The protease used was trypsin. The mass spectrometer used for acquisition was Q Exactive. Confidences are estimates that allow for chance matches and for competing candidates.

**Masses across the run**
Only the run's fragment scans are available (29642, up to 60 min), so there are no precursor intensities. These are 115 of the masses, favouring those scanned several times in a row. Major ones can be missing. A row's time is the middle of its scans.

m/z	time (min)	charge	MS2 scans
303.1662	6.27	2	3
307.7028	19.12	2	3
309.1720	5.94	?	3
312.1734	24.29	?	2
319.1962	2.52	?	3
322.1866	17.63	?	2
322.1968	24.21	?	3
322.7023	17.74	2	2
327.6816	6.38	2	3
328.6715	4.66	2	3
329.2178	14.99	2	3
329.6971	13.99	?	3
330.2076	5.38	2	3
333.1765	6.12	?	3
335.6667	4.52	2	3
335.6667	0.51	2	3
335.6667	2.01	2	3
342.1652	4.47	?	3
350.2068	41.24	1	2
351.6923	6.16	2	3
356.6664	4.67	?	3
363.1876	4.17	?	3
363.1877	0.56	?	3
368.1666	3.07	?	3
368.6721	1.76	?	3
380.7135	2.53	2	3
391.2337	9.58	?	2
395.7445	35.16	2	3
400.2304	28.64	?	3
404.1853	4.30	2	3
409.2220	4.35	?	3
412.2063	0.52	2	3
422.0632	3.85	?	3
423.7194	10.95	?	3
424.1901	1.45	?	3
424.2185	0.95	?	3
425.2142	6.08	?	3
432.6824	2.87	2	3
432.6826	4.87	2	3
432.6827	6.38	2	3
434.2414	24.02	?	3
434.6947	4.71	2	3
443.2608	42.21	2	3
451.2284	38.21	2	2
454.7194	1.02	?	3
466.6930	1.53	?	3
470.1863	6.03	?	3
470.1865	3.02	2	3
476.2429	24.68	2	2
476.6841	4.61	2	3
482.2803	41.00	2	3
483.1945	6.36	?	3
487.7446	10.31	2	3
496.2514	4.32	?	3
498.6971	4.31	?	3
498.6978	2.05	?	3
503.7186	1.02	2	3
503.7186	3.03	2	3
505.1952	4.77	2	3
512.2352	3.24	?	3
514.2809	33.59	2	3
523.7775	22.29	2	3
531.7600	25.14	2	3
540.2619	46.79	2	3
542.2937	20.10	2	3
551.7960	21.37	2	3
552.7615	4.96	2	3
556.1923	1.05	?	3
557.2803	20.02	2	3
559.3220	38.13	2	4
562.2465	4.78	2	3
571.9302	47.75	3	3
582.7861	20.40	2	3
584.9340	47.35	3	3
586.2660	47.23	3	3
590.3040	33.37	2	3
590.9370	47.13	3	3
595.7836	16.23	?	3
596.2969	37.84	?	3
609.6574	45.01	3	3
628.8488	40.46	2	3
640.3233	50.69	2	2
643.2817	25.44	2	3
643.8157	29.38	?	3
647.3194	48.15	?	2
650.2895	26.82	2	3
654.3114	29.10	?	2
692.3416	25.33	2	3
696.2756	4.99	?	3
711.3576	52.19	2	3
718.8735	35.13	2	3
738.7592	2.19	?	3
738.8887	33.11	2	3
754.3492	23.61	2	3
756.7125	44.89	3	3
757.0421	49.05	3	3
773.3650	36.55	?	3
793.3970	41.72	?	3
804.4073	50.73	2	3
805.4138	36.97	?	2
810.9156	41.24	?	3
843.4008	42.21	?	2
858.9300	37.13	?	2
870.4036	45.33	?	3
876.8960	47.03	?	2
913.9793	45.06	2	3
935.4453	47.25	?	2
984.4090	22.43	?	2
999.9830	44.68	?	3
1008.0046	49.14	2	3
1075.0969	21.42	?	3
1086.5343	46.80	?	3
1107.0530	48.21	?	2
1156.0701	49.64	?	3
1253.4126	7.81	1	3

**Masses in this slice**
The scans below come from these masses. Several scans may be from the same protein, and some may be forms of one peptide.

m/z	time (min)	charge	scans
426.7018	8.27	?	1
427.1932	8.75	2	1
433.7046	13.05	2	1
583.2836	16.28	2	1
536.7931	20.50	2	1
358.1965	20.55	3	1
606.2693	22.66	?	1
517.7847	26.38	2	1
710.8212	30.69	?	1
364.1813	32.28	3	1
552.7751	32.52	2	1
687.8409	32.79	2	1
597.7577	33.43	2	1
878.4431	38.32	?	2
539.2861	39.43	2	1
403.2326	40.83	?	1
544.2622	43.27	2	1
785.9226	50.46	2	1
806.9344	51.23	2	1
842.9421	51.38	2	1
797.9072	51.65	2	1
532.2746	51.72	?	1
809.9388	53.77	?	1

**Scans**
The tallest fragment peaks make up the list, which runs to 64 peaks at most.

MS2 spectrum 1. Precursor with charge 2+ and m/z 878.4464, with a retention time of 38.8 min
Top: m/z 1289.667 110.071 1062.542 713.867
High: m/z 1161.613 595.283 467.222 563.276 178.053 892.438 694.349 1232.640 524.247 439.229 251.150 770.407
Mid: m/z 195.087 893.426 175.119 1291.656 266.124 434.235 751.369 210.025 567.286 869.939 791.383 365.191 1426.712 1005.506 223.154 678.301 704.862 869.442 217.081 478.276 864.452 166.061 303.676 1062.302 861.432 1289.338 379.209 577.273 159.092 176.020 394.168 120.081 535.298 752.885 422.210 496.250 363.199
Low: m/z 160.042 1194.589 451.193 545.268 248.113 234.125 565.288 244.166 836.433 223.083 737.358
Assignment: TDIHGAVGITLDEATSR
Chance of being right: 99%
Fragment assignments: [(110.07, "imm. H"), (175.12, "y1"), (195.09, "int(HG)"), (217.08, "b2"), (223.15, "int(IH-CO)"), (251.15, "int(IH)"), (266.12, "int(HGA)"), (363.20, "y3"), (365.19, "int(HGAV)"), (379.21, "int(IHGA)"), (434.24, "y4"), (439.23, "a4"), (467.22, "b4"), (496.25, "a5"), (524.25, "b5"), (545.27, "y5-H2O"), (563.28, "y5"), (567.29, "a6"), (577.27, "b6-H2O"), (595.28, "b6"), (678.30, "y6"), (694.35, "b7"), (704.86, "y14-H2O++"), (713.87, "y14++"), (751.37, "b8"), (770.41, "y15++"), (791.38, "y7"), (864.45, "b9"), (869.44, "parent-H2O++"), (869.94, "parent-NH3++"), (892.44, "y8"), (1005.51, "y9"), (1062.54, "y10"), (1161.61, "y11"), (1232.64, "y12"), (1289.67, "y13"), (1426.71, "y14")]

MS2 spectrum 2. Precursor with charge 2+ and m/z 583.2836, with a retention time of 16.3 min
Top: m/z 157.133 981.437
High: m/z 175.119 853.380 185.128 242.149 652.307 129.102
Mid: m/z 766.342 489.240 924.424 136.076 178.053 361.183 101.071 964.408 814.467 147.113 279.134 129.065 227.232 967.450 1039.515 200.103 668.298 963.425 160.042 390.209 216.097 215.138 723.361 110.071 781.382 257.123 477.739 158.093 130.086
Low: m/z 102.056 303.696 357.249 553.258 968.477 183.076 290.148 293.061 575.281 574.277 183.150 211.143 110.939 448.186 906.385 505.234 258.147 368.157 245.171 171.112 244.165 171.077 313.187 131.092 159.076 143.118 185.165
Assignment: AIGASNYQADR
Chance of being right: 99%
Fragment assignments: [(101.07, "imm. Q"), (129.07, "int(GA)"), (136.08, "imm. Y"), (143.12, "int(IG-CO)"), (157.13, "a2"), (158.09, "y1-NH3"), (159.08, "int(AS)"), (171.11, "int(IG)"), (175.12, "y1"), (185.13, "b2"), (200.10, "int(QA)"), (216.10, "int(GAS)"), (242.15, "b3"), (290.15, "y2"), (313.19, "b4"), (361.18, "y3"), (489.24, "y4"), (574.28, "parent-H2O++"), (652.31, "y5"), (766.34, "y6"), (853.38, "y7"), (924.42, "y8"), (963.43, "y9-H2O"), (964.41, "y9-NH3"), (981.44, "y9")]

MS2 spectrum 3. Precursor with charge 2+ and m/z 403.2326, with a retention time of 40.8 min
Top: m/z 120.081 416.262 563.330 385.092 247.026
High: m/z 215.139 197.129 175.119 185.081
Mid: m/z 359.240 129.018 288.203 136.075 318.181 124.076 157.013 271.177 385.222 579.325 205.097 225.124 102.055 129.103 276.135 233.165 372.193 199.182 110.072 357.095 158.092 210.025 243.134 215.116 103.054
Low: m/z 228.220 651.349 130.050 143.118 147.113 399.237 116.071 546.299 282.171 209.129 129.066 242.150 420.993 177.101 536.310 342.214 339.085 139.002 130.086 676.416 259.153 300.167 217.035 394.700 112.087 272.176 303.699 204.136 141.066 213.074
Assignment: ELFGALR
Chance of being right: 99%
Fragment assignments: [(102.06, "a1"), (112.09, "imm. R-NH3"), (120.08, "imm. F"), (129.07, "int(GA)"), (158.09, "y1-NH3"), (175.12, "y1"), (177.10, "int(FG-CO)"), (205.10, "int(FG)"), (215.14, "a2"), (225.12, "b2-H2O"), (242.15, "int(GAL)"), (243.13, "b2"), (271.18, "y2-NH3"), (276.14, "int(FGA)"), (282.17, "y5++"), (288.20, "y2"), (318.18, "int(LFG)"), (342.21, "y3-NH3"), (359.24, "y3"), (372.19, "b3-H2O"), (399.24, "y4-NH3"), (416.26, "y4"), (546.30, "y5-NH3"), (563.33, "y5"), (676.42, "y6")]

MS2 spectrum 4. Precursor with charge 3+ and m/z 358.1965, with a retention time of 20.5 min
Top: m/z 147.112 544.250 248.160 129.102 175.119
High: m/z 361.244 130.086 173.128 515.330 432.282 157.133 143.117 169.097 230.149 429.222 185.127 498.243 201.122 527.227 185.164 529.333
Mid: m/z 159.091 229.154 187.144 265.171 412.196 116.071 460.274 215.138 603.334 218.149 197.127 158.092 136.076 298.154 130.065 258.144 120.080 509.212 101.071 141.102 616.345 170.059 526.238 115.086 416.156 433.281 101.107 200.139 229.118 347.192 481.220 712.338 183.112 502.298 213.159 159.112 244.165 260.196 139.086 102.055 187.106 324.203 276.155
Assignment: KWNDPAITK
Chance of being right: 99%
Fragment assignments: [(101.11, "a1"), (116.07, "y2-NH3++"), (129.10, "y1-H2O"), (130.09, "y1-NH3"), (141.10, "int(PA-CO)"), (147.11, "y1"), (157.13, "int(AI-CO)"), (158.09, "b2++"), (159.09, "imm. W"), (169.10, "int(PA)"), (185.13, "int(AI)"), (187.14, "int(IT-CO)"), (197.13, "int(IT-H2O)"), (215.14, "int(IT)"), (230.15, "y2-H2O"), (248.16, "y2"), (265.17, "y5++"), (298.15, "b2-NH3"), (361.24, "y3"), (412.20, "b3-NH3"), (416.16, "int(WND)"), (429.22, "b3"), (432.28, "y4"), (526.24, "b4-H2O"), (527.23, "b4-NH3"), (529.33, "y5"), (544.25, "b4"), (712.34, "b6")]

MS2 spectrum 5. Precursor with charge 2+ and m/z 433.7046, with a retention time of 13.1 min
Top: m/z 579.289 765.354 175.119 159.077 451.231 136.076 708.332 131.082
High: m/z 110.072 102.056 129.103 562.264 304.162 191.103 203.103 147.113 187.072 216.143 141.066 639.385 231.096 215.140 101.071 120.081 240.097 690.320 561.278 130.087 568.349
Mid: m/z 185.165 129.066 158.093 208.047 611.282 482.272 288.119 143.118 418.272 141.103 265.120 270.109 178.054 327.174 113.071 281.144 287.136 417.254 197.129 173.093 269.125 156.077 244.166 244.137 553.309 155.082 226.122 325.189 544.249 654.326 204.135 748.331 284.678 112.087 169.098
Assignment: TGEQFER
Chance of being right: 99%
Fragment assignments: [(101.07, "imm. Q"), (102.06, "imm. E"), (112.09, "imm. R-NH3"), (120.08, "imm. F"), (131.08, "a2"), (141.07, "b2-H2O"), (158.09, "y1-NH3"), (159.08, "b2"), (175.12, "y1"), (187.07, "int(GE)"), (270.11, "b3-H2O"), (281.14, "y4-H2O++"), (287.14, "y2-NH3"), (288.12, "b3"), (304.16, "y2"), (451.23, "y3"), (561.28, "y4-H2O"), (562.26, "y4-NH3"), (579.29, "y4"), (690.32, "y5-H2O"), (708.33, "y5"), (748.33, "y6-NH3"), (765.35, "y6")]

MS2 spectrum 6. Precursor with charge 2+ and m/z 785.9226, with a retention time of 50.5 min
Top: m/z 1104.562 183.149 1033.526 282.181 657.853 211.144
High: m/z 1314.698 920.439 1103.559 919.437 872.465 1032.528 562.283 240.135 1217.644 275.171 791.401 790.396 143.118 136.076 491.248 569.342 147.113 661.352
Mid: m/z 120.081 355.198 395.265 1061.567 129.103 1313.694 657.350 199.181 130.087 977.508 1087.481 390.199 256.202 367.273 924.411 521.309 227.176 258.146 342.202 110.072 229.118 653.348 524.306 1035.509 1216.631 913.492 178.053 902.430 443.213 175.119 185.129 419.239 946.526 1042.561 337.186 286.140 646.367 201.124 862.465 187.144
Assignment: GSLPIALEEVATDGAK
Chance of being right: 99%
Fragment assignments: [(129.10, "y1-H2O"), (130.09, "y1-NH3"), (147.11, "y1"), (201.12, "y2-NH3"), (240.14, "b3-H2O"), (258.15, "b3"), (275.17, "y3"), (282.18, "int(PIA)"), (337.19, "b4-H2O"), (355.20, "b4"), (390.20, "y4"), (395.27, "int(LPIA)"), (443.21, "int(ALEE)"), (491.25, "y5"), (521.31, "b6-H2O"), (524.31, "int(PIALE)"), (562.28, "y6"), (653.35, "int(PIALEE)"), (657.35, "y13++"), (661.35, "y7"), (790.40, "y8"), (791.40, "y8 iso1"), (919.44, "y9"), (1032.53, "y10"), (1103.56, "y11"), (1216.63, "y12"), (1313.69, "y13")]

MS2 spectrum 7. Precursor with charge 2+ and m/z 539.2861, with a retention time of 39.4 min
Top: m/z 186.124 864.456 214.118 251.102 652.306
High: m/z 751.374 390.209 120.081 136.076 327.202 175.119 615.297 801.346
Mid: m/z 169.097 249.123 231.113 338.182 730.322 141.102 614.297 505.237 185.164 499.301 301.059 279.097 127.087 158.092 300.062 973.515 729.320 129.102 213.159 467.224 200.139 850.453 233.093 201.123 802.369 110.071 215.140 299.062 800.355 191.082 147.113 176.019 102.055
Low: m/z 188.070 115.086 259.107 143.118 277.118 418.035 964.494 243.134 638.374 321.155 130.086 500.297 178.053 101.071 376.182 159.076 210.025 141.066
Assignment: NVLVFDTGGR
Chance of being right: 99%
Fragment assignments: [(120.08, "imm. F"), (141.07, "int(TG-H2O)"), (158.09, "y1-NH3"), (159.08, "int(TG)"), (175.12, "y1"), (185.16, "int(VL-CO)"), (186.12, "a2"), (213.16, "int(VL)"), (214.12, "b2"), (327.20, "b3"), (390.21, "y4"), (505.24, "y5"), (652.31, "y6"), (751.37, "y7"), (864.46, "y8")]
Further peaks fit a co-eluting peptide: EFADFEYR, 2+, precursor 538.74. Ions: b2 277.12, y2 338.18, y3 467.22, y4 614.30, y5 729.32, y6 800.36

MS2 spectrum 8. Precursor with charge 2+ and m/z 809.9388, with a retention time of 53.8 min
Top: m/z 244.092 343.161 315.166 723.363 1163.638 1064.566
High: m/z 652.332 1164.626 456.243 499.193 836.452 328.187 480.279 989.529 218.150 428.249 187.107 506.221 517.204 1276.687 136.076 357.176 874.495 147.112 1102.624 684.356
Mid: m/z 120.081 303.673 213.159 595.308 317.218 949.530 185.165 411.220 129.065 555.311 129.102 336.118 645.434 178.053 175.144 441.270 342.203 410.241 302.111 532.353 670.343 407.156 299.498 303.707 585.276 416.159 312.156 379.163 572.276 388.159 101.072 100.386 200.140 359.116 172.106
Assignment: GADVIVDLIAGDYVAK
Chance of being right: 99%
Fragment assignments: [(101.07, "a2"), (129.07, "b2"), (129.10, "y1-H2O"), (136.08, "imm. Y"), (147.11, "y1"), (185.17, "int(VI-CO)"), (200.14, "y2-H2O"), (213.16, "int(VI)"), (218.15, "y2"), (244.09, "b3"), (315.17, "a4"), (317.22, "y3"), (328.19, "int(DVI)"), (336.12, "int(GDY)"), (342.20, "int(DLI)"), (343.16, "b4"), (357.18, "int(IAGD)"), (407.16, "int(AGDY)"), (428.25, "a5"), (441.27, "int(IVDL)"), (456.24, "b5"), (480.28, "y4"), (555.31, "b6"), (595.31, "y5"), (652.33, "y6"), (670.34, "b7"), (723.36, "y7"), (836.45, "y8"), (949.53, "y9"), (1064.57, "y10"), (1163.64, "y11")]

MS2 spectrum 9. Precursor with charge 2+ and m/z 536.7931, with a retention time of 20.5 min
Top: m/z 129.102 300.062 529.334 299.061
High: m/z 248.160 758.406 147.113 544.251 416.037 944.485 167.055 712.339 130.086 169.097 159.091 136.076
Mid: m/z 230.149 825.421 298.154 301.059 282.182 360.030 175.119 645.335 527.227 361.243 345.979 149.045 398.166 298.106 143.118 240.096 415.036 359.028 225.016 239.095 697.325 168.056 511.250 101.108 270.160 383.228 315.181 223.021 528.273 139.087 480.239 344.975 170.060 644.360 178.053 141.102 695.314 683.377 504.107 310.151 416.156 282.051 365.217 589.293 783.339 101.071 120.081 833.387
Same neutral mass as scan 4, in a different charge state and at about the same time. Shared peaks include scan 4's b4, b6, y1, y2, y3 and y5.
Assignment: KWNDPAITK
Chance of being right: 99%
Fragment assignments: [(101.11, "a1"), (129.10, "y1-H2O"), (130.09, "y1-NH3"), (147.11, "y1"), (159.09, "imm. W"), (230.15, "y2-H2O"), (248.16, "y2"), (282.18, "int(PAI)"), (298.15, "b2-NH3"), (315.18, "b2"), (361.24, "y3"), (383.23, "int(PAIT)"), (398.17, "int(NDPA)"), (416.16, "int(WND)"), (527.23, "b4-NH3"), (528.27, "parent-NH3++"), (529.33, "y5"), (544.25, "b4"), (644.36, "y6"), (695.31, "b6-NH3"), (712.34, "b6"), (758.41, "y7"), (825.42, "b7"), (944.49, "y8")]

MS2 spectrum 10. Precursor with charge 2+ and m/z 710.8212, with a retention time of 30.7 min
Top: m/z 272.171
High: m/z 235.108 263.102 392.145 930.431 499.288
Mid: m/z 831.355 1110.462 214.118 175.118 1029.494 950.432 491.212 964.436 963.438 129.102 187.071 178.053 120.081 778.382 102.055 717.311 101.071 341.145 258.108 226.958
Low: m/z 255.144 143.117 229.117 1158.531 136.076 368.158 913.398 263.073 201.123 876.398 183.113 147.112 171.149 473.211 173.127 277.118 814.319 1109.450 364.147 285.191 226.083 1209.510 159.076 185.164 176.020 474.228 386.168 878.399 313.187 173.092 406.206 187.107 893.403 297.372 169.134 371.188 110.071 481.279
Assignment: DFEVVNNESDPR
Chance of being right: 99%
Fragment assignments: [(102.06, "imm. E"), (120.08, "imm. F"), (175.12, "y1"), (201.12, "int(EV-CO)"), (214.12, "int(VN)"), (229.12, "int(EV)"), (235.11, "a2"), (255.14, "y2-NH3"), (263.10, "b2"), (272.17, "y2"), (277.12, "int(FE)"), (313.19, "int(VVN)"), (364.15, "a3"), (392.15, "b3"), (474.23, "y4"), (491.21, "b4"), (717.31, "y6"), (831.36, "y7"), (913.40, "y8-NH3"), (930.43, "y8"), (1029.49, "y9"), (1158.53, "y10")]

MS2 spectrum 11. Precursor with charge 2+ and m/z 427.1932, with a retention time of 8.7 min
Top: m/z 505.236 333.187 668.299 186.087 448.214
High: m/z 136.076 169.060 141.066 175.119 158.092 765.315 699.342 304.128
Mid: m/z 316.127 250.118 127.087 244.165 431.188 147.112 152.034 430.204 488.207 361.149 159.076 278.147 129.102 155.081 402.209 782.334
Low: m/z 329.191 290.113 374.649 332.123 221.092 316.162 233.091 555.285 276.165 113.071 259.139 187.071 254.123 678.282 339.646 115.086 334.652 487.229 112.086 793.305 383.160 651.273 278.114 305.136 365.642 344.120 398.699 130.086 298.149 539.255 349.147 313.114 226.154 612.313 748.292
Assignment: ANYGN[Deamidated]GTR
Chance of being right: 99%
Fragment assignments: [(112.09, "imm. R-NH3"), (136.08, "imm. Y"), (141.07, "int(GT-H2O)"), (158.09, "a2"), (159.08, "int(GT)"), (169.06, "b2-NH3"), (175.12, "y1"), (186.09, "b2"), (221.09, "int(YG)"), (250.12, "int(NY-CO)"), (259.14, "y2-NH3"), (276.17, "y2"), (278.11, "int(NY)"), (316.16, "y3-NH3"), (332.12, "b3-NH3"), (333.19, "y3"), (334.65, "y6++"), (349.15, "b3"), (383.16, "y7-NH3++"), (430.20, "y4-H2O"), (431.19, "y4-NH3"), (448.21, "y4"), (487.23, "y5-H2O"), (488.21, "y5-NH3"), (505.24, "y5"), (651.27, "y6-NH3"), (668.30, "y6"), (765.32, "y7-NH3"), (782.33, "y7")]

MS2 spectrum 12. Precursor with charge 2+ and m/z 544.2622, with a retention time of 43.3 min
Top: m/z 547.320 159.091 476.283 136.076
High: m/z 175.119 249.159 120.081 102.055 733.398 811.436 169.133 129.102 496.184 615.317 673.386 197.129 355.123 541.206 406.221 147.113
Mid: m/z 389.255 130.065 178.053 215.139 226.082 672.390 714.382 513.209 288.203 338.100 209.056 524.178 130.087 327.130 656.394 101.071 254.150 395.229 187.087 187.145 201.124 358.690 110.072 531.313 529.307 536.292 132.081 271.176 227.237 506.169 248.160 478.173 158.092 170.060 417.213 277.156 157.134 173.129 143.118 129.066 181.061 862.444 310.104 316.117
Assignment: [Gln->pyro-Glu]-QNEWASTLR
Chance of being right: 99%
Fragment assignments: [(101.07, "imm. Q"), (102.06, "imm. E"), (158.09, "y1-NH3"), (159.09, "imm. W"), (175.12, "y1"), (187.15, "int(TL-CO)"), (197.13, "int(TL-H2O)"), (209.06, "b2-NH3"), (215.14, "int(TL)"), (226.08, "b2"), (271.18, "y2-NH3"), (288.20, "y2"), (327.13, "a3"), (338.10, "b3-NH3"), (355.12, "b3"), (358.69, "y6-NH3++"), (389.26, "y3"), (476.28, "y4"), (513.21, "a4"), (524.18, "b4-NH3"), (529.31, "y5-H2O"), (541.21, "b4"), (547.32, "y5"), (733.40, "y6"), (862.44, "y7")]

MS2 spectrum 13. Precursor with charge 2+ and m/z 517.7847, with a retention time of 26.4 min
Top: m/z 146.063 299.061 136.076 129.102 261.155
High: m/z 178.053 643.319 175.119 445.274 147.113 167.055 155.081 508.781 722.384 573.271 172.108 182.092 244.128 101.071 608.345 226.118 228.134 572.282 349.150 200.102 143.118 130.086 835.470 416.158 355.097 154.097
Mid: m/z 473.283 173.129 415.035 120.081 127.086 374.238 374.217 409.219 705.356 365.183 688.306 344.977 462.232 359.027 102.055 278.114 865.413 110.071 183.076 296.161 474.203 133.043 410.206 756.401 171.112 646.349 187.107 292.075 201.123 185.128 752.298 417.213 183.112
Assignment: QALNYAINK
Chance of being right: 99%
Fragment assignments: [(101.07, "a1"), (129.10, "y1-H2O"), (130.09, "y1-NH3"), (136.08, "imm. Y"), (147.11, "y1"), (172.11, "a2"), (182.09, "b2-H2O"), (183.08, "b2-NH3"), (185.13, "int(AL)"), (200.10, "b2"), (228.13, "int(LN)"), (244.13, "y2-NH3"), (261.16, "y2"), (278.11, "int(NY)"), (296.16, "b3-NH3"), (349.15, "int(NYA)"), (374.24, "y3"), (409.22, "b4-H2O"), (410.21, "b4-NH3"), (445.27, "y4"), (462.23, "int(ALNY)"), (508.78, "parent-H2O++"), (572.28, "b5-H2O"), (573.27, "b5-NH3"), (608.35, "y5"), (643.32, "b6-H2O"), (705.36, "y6-NH3"), (722.38, "y6"), (756.40, "b7-H2O"), (835.47, "y7")]

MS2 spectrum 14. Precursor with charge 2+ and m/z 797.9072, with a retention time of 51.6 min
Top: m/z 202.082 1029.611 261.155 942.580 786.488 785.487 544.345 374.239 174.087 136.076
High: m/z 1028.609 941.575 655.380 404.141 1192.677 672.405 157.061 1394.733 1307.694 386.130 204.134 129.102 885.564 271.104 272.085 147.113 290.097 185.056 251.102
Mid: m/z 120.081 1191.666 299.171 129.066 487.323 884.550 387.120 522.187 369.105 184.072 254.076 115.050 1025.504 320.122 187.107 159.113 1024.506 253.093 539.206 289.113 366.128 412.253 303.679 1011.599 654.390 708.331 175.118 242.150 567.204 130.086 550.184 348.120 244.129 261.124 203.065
Assignment: NSSDYSGVIQGLLGGK
Chance of being right: 99%
Fragment assignments: [(115.05, "int(GG)"), (129.10, "y1-H2O"), (130.09, "y1-NH3"), (136.08, "imm. Y"), (147.11, "y1"), (174.09, "a2"), (184.07, "b2-H2O"), (185.06, "b2-NH3"), (187.11, "y2-NH3"), (202.08, "b2"), (203.07, "int(SD)"), (204.13, "y2"), (242.15, "int(IQ)"), (244.13, "y3-NH3"), (251.10, "int(YS)"), (261.16, "y3"), (271.10, "b3-H2O"), (272.09, "b3-NH3"), (289.11, "b3"), (290.10, "int(SSD)"), (299.17, "int(IQG)"), (348.12, "int(SDY-H2O)"), (366.13, "int(SDY)"), (374.24, "y4"), (386.13, "b4-H2O"), (404.14, "b4"), (412.25, "int(IQGL)"), (487.32, "y5"), (539.21, "a5"), (544.35, "y6"), (567.20, "b5"), (655.38, "y7-NH3"), (672.41, "y7"), (785.49, "y8"), (884.55, "y9"), (941.58, "y10"), (1028.61, "y11"), (1191.67, "y12")]

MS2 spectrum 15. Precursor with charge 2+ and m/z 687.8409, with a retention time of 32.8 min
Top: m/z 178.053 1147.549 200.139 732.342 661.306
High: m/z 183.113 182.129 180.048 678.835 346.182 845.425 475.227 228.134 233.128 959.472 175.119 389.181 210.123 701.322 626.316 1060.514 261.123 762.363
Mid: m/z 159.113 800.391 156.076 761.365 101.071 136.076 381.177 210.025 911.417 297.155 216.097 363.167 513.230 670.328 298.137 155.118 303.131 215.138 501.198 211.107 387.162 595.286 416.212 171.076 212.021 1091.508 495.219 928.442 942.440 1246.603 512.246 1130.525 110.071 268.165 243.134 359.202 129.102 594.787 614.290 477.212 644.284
Assignment: QVSTNLAWEGNR
Chance of being right: 99%
Fragment assignments: [(101.07, "a1"), (175.12, "y1"), (200.14, "a2"), (210.12, "b2-H2O"), (211.11, "b2-NH3"), (216.10, "int(TN)"), (228.13, "b2"), (297.16, "b3-H2O"), (298.14, "b3-NH3"), (303.13, "int(STN)"), (346.18, "y3"), (416.21, "b4"), (475.23, "y4"), (512.25, "b5-H2O"), (513.23, "b5-NH3"), (626.32, "b6-NH3"), (644.28, "y5-NH3"), (661.31, "y5"), (678.84, "parent-H2O++"), (732.34, "y6"), (845.43, "y7"), (942.44, "y8-NH3"), (959.47, "y8"), (1060.51, "y9"), (1130.53, "y10-NH3"), (1147.55, "y10"), (1246.60, "y11")]

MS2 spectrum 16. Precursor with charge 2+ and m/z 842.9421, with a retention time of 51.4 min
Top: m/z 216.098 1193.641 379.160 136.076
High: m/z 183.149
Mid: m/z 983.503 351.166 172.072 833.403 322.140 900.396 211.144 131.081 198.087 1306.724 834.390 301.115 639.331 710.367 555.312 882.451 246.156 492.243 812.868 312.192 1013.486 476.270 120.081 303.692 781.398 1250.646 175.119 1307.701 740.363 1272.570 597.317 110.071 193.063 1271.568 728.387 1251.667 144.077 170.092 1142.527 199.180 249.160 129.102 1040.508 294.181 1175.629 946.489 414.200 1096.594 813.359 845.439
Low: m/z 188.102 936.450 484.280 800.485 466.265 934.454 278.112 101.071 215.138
Assignment: [Carbamidomethyl]-TGYLPITTAAYDLTK
Chance of being right: 70%
Runners-up: anything else (30%)
Fragment assignments: [(129.10, "y1-H2O"), (131.08, "a1"), (136.08, "imm. Y"), (183.15, "int(LP-CO)"), (188.10, "a2"), (198.09, "b2-H2O"), (211.14, "int(LP)"), (215.14, "int(IT)"), (216.10, "b2"), (294.18, "int(PIT-H2O)"), (312.19, "int(PIT)"), (351.17, "a3"), (379.16, "b3"), (476.27, "y4"), (492.24, "b4"), (555.31, "int(PITTAA)"), (597.32, "y11++"), (639.33, "y5"), (710.37, "y6"), (781.40, "y7"), (882.45, "y8"), (983.50, "y9"), (1096.59, "y10"), (1175.63, "y11-H2O"), (1193.64, "y11"), (1306.72, "y12")]

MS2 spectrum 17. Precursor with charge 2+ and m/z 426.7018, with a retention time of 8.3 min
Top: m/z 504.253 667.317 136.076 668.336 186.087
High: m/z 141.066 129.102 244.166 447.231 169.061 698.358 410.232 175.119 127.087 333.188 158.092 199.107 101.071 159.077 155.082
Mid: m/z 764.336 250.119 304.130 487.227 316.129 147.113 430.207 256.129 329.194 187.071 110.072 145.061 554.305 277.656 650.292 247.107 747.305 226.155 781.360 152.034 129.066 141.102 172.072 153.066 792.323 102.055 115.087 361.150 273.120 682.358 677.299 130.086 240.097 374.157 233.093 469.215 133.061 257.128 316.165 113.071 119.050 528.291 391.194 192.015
Compared with scan 11, the neutral mass is about 0.98 Da lighter. Recurring here: scan 11's b2, y1 and y3. Shifted by that mass: that scan's y4 to 447.23, y5 to 504.25, y6 to 667.32, y7 to 781.36.
Assignment: ANYGNGTR
Chance of being right: 99%
Fragment assignments: [(136.08, "imm. Y"), (141.07, "int(GT-H2O)"), (158.09, "a2"), (159.08, "int(GT)"), (169.06, "b2-NH3"), (172.07, "int(GN)"), (175.12, "y1"), (186.09, "b2"), (273.12, "int(NGT)"), (316.17, "y3-NH3"), (333.19, "y3"), (430.21, "y4-NH3"), (447.23, "y4"), (487.23, "y5-NH3"), (504.25, "y5"), (650.29, "y6-NH3"), (667.32, "y6"), (764.34, "y7-NH3"), (781.36, "y7")]

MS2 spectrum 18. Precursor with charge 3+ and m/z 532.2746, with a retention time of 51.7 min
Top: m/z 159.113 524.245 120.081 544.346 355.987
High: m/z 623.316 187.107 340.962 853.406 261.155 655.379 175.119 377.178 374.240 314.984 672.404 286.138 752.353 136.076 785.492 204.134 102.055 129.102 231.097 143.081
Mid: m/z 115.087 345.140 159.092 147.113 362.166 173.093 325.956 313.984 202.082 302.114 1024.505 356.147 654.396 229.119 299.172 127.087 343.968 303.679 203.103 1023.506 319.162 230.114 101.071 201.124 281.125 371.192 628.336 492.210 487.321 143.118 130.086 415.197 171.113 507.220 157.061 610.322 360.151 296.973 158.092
The same neutral mass as scan 14, at another charge and at about the same time. Recurring here: that scan's y1, y2, y3, y4, y5, y6, y7 and y8.
Assignment: NSSDYSGVIQGLLGGK
Chance of being right: 99%
Fragment assignments: [(101.07, "imm. Q"), (129.10, "y1-H2O"), (130.09, "y1-NH3"), (136.08, "imm. Y"), (147.11, "y1"), (187.11, "y2-NH3"), (202.08, "b2"), (204.13, "y2"), (261.16, "y3"), (299.17, "int(IQG)"), (374.24, "y4"), (487.32, "y5"), (544.35, "y6"), (655.38, "y7-NH3"), (672.40, "y7"), (785.49, "y8")]

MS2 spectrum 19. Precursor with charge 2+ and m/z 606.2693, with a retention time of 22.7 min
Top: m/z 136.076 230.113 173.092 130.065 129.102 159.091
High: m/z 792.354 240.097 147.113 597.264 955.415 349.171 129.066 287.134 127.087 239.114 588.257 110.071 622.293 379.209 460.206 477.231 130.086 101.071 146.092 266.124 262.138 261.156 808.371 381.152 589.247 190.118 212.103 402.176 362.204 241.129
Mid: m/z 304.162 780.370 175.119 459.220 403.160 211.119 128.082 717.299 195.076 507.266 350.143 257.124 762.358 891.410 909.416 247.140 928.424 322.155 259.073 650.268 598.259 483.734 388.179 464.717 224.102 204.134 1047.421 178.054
Assignment: QQYWEQSDK
Chance of being right: 99%
Fragment assignments: [(101.07, "a1"), (129.10, "y1-H2O"), (130.09, "y1-NH3"), (136.08, "imm. Y"), (147.11, "y1"), (159.09, "imm. W"), (230.11, "y4-H2O++"), (239.11, "b2-H2O"), (240.10, "b2-NH3"), (257.12, "b2"), (262.14, "y2"), (349.17, "y3"), (402.18, "b3-H2O"), (403.16, "b3-NH3"), (459.22, "y4-H2O"), (460.21, "y4-NH3"), (477.23, "y4"), (588.26, "b4-H2O"), (597.26, "parent-H2O++"), (717.30, "b5-H2O"), (792.35, "y6"), (955.42, "y7"), (1047.42, "b8-H2O")]

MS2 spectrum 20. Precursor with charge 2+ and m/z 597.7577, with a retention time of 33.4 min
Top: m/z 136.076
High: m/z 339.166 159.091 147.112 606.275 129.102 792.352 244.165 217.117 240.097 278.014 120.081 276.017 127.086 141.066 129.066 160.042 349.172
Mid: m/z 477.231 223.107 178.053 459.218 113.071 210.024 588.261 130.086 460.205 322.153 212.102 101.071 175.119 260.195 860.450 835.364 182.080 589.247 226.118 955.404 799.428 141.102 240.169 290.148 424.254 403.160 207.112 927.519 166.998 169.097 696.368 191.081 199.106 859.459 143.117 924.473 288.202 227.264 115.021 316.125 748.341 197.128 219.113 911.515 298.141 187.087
Compared with scan 19, this peptide measures about 17.02 Da lighter. The peaks in common include scan 19's y1, y3, y4, y6 and y7. Shifted by that mass: scan 19's b2 to 240.10.
Assignment: [Gln->pyro-Glu]-QQYWEQSDK
Chance of being right: 99%
Fragment assignments: [(101.07, "imm. Q"), (129.10, "y1-H2O"), (130.09, "y1-NH3"), (136.08, "imm. Y"), (147.11, "y1"), (159.09, "imm. W"), (212.10, "a2"), (240.10, "b2"), (349.17, "y3"), (403.16, "b3"), (459.22, "y4-H2O"), (460.21, "y4-NH3"), (477.23, "y4"), (588.26, "y5-H2O"), (589.25, "b4"), (606.28, "y5"), (792.35, "y6"), (955.40, "y7")]

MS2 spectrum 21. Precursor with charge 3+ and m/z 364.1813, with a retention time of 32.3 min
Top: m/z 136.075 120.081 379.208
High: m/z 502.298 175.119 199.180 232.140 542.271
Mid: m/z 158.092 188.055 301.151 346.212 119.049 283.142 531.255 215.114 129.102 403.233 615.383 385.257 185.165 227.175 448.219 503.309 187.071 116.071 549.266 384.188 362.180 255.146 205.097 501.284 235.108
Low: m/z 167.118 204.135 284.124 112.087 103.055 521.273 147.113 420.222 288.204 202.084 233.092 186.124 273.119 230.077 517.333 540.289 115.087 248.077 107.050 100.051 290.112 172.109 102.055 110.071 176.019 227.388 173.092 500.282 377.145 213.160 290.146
Assignment: KGN[Deamidated]FTYFGR
Chance of being right: 99%
Fragment assignments: [(112.09, "imm. R-NH3"), (120.08, "imm. F"), (136.08, "imm. Y"), (158.09, "y1-NH3"), (175.12, "y1"), (186.12, "b2"), (205.10, "int(FG)"), (215.11, "y2-NH3"), (232.14, "y2"), (283.14, "b3-H2O"), (284.12, "b3-NH3"), (301.15, "b3"), (362.18, "y3-NH3"), (379.21, "y3"), (420.22, "a4"), (448.22, "b4"), (521.27, "a5"), (531.26, "b5-H2O"), (542.27, "y4"), (549.27, "b5")]

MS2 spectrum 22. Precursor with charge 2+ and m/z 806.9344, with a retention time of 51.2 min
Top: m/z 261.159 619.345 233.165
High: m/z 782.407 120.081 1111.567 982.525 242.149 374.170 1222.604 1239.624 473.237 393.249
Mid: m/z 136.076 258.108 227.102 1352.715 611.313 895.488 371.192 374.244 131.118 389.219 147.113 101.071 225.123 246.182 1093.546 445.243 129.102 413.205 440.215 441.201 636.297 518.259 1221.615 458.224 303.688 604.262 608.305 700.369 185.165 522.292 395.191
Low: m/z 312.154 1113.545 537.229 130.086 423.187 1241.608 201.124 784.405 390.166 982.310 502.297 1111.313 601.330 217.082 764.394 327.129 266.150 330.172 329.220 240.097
Assignment: IFIQESIYPEFVK
Chance of being right: 99%
Fragment assignments: [(101.07, "imm. Q"), (120.08, "imm. F"), (129.10, "y1-H2O"), (130.09, "y1-NH3"), (136.08, "imm. Y"), (147.11, "y1"), (201.12, "int(SI)"), (217.08, "int(ES)"), (227.10, "int(PE)"), (233.17, "a2"), (240.10, "int(QE-H2O)"), (242.15, "int(IQ)"), (246.18, "y2"), (258.11, "int(QE)"), (261.16, "b2"), (371.19, "int(IQE)"), (374.17, "int(PEF)"), (374.24, "b3"), (389.22, "int(FIQ)"), (390.17, "int(YPE)"), (393.25, "y3"), (458.22, "int(IQES)"), (473.24, "int(PEFV)"), (518.26, "int(FIQE)"), (522.29, "y4"), (601.33, "y5-H2O"), (611.31, "y10-H2O++"), (619.35, "y5"), (700.37, "b6-H2O"), (764.39, "y6-H2O"), (782.41, "y6"), (895.49, "y7"), (982.53, "y8"), (1111.57, "y9"), (1221.62, "y10-H2O"), (1222.60, "y10-NH3"), (1239.62, "y10"), (1352.72, "y11")]

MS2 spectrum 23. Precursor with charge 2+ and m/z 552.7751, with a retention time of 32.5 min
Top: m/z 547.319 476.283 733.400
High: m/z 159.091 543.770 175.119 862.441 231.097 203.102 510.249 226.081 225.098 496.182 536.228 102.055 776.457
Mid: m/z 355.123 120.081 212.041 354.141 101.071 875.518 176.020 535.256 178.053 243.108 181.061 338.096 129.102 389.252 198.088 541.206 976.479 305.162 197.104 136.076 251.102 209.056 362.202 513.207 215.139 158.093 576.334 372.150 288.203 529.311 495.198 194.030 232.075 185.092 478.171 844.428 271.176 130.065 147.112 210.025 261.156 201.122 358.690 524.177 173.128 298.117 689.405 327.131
Against scan 12, this peptide measures about 17.03 Da heavier. Recurring here: scan 12's y1, y2, y3, y4, y5, y6 and y7. Shifted by that mass: scan 12's b2 to 243.11, b3 to 372.15.
Assignment: QNEWASTLR
Chance of being right: 99%
Fragment assignments: [(101.07, "a1"), (102.06, "imm. E"), (158.09, "y1-NH3"), (159.09, "imm. W"), (175.12, "y1"), (215.14, "int(TL)"), (225.10, "b2-H2O"), (226.08, "b2-NH3"), (243.11, "b2"), (271.18, "y2-NH3"), (288.20, "y2"), (354.14, "b3-H2O"), (355.12, "b3-NH3"), (358.69, "y6-NH3++"), (372.15, "b3"), (389.25, "y3"), (476.28, "y4"), (529.31, "y5-H2O"), (541.21, "b4-NH3"), (543.77, "parent-H2O++"), (547.32, "y5"), (733.40, "y6"), (844.43, "y7-H2O"), (862.44, "y7"), (976.48, "y8")]

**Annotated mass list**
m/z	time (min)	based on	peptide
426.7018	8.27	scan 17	ANYGNGTR
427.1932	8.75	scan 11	ANYGN[Deamidated]GTR
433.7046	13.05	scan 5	TGEQFER
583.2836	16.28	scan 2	AIGASNYQADR
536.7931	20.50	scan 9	KWNDPAITK
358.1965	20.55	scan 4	KWNDPAITK
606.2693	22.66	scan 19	QQYWEQSDK
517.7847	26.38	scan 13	QALNYAINK
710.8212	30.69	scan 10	DFEVVNNESDPR
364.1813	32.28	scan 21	KGN[Deamidated]FTYFGR
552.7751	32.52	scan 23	QNEWASTLR
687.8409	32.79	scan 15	QVSTNLAWEGNR
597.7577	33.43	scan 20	[Gln->pyro-Glu]-QQYWEQSDK
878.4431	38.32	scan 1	TDIHGAVGITLDEATSR
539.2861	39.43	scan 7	NVLVFDTGGR
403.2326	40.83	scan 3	ELFGALR
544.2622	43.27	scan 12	[Gln->pyro-Glu]-QNEWASTLR
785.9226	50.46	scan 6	GSLPIALEEVATDGAK
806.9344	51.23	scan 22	IFIQESIYPEFVK
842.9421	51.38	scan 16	[Carbamidomethyl]-TGYLPITTAAYDLTK (uncertain)
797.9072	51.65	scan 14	NSSDYSGVIQGLLGGK
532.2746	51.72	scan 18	NSSDYSGVIQGLLGGK
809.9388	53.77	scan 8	GADVIVDLIAGDYVAK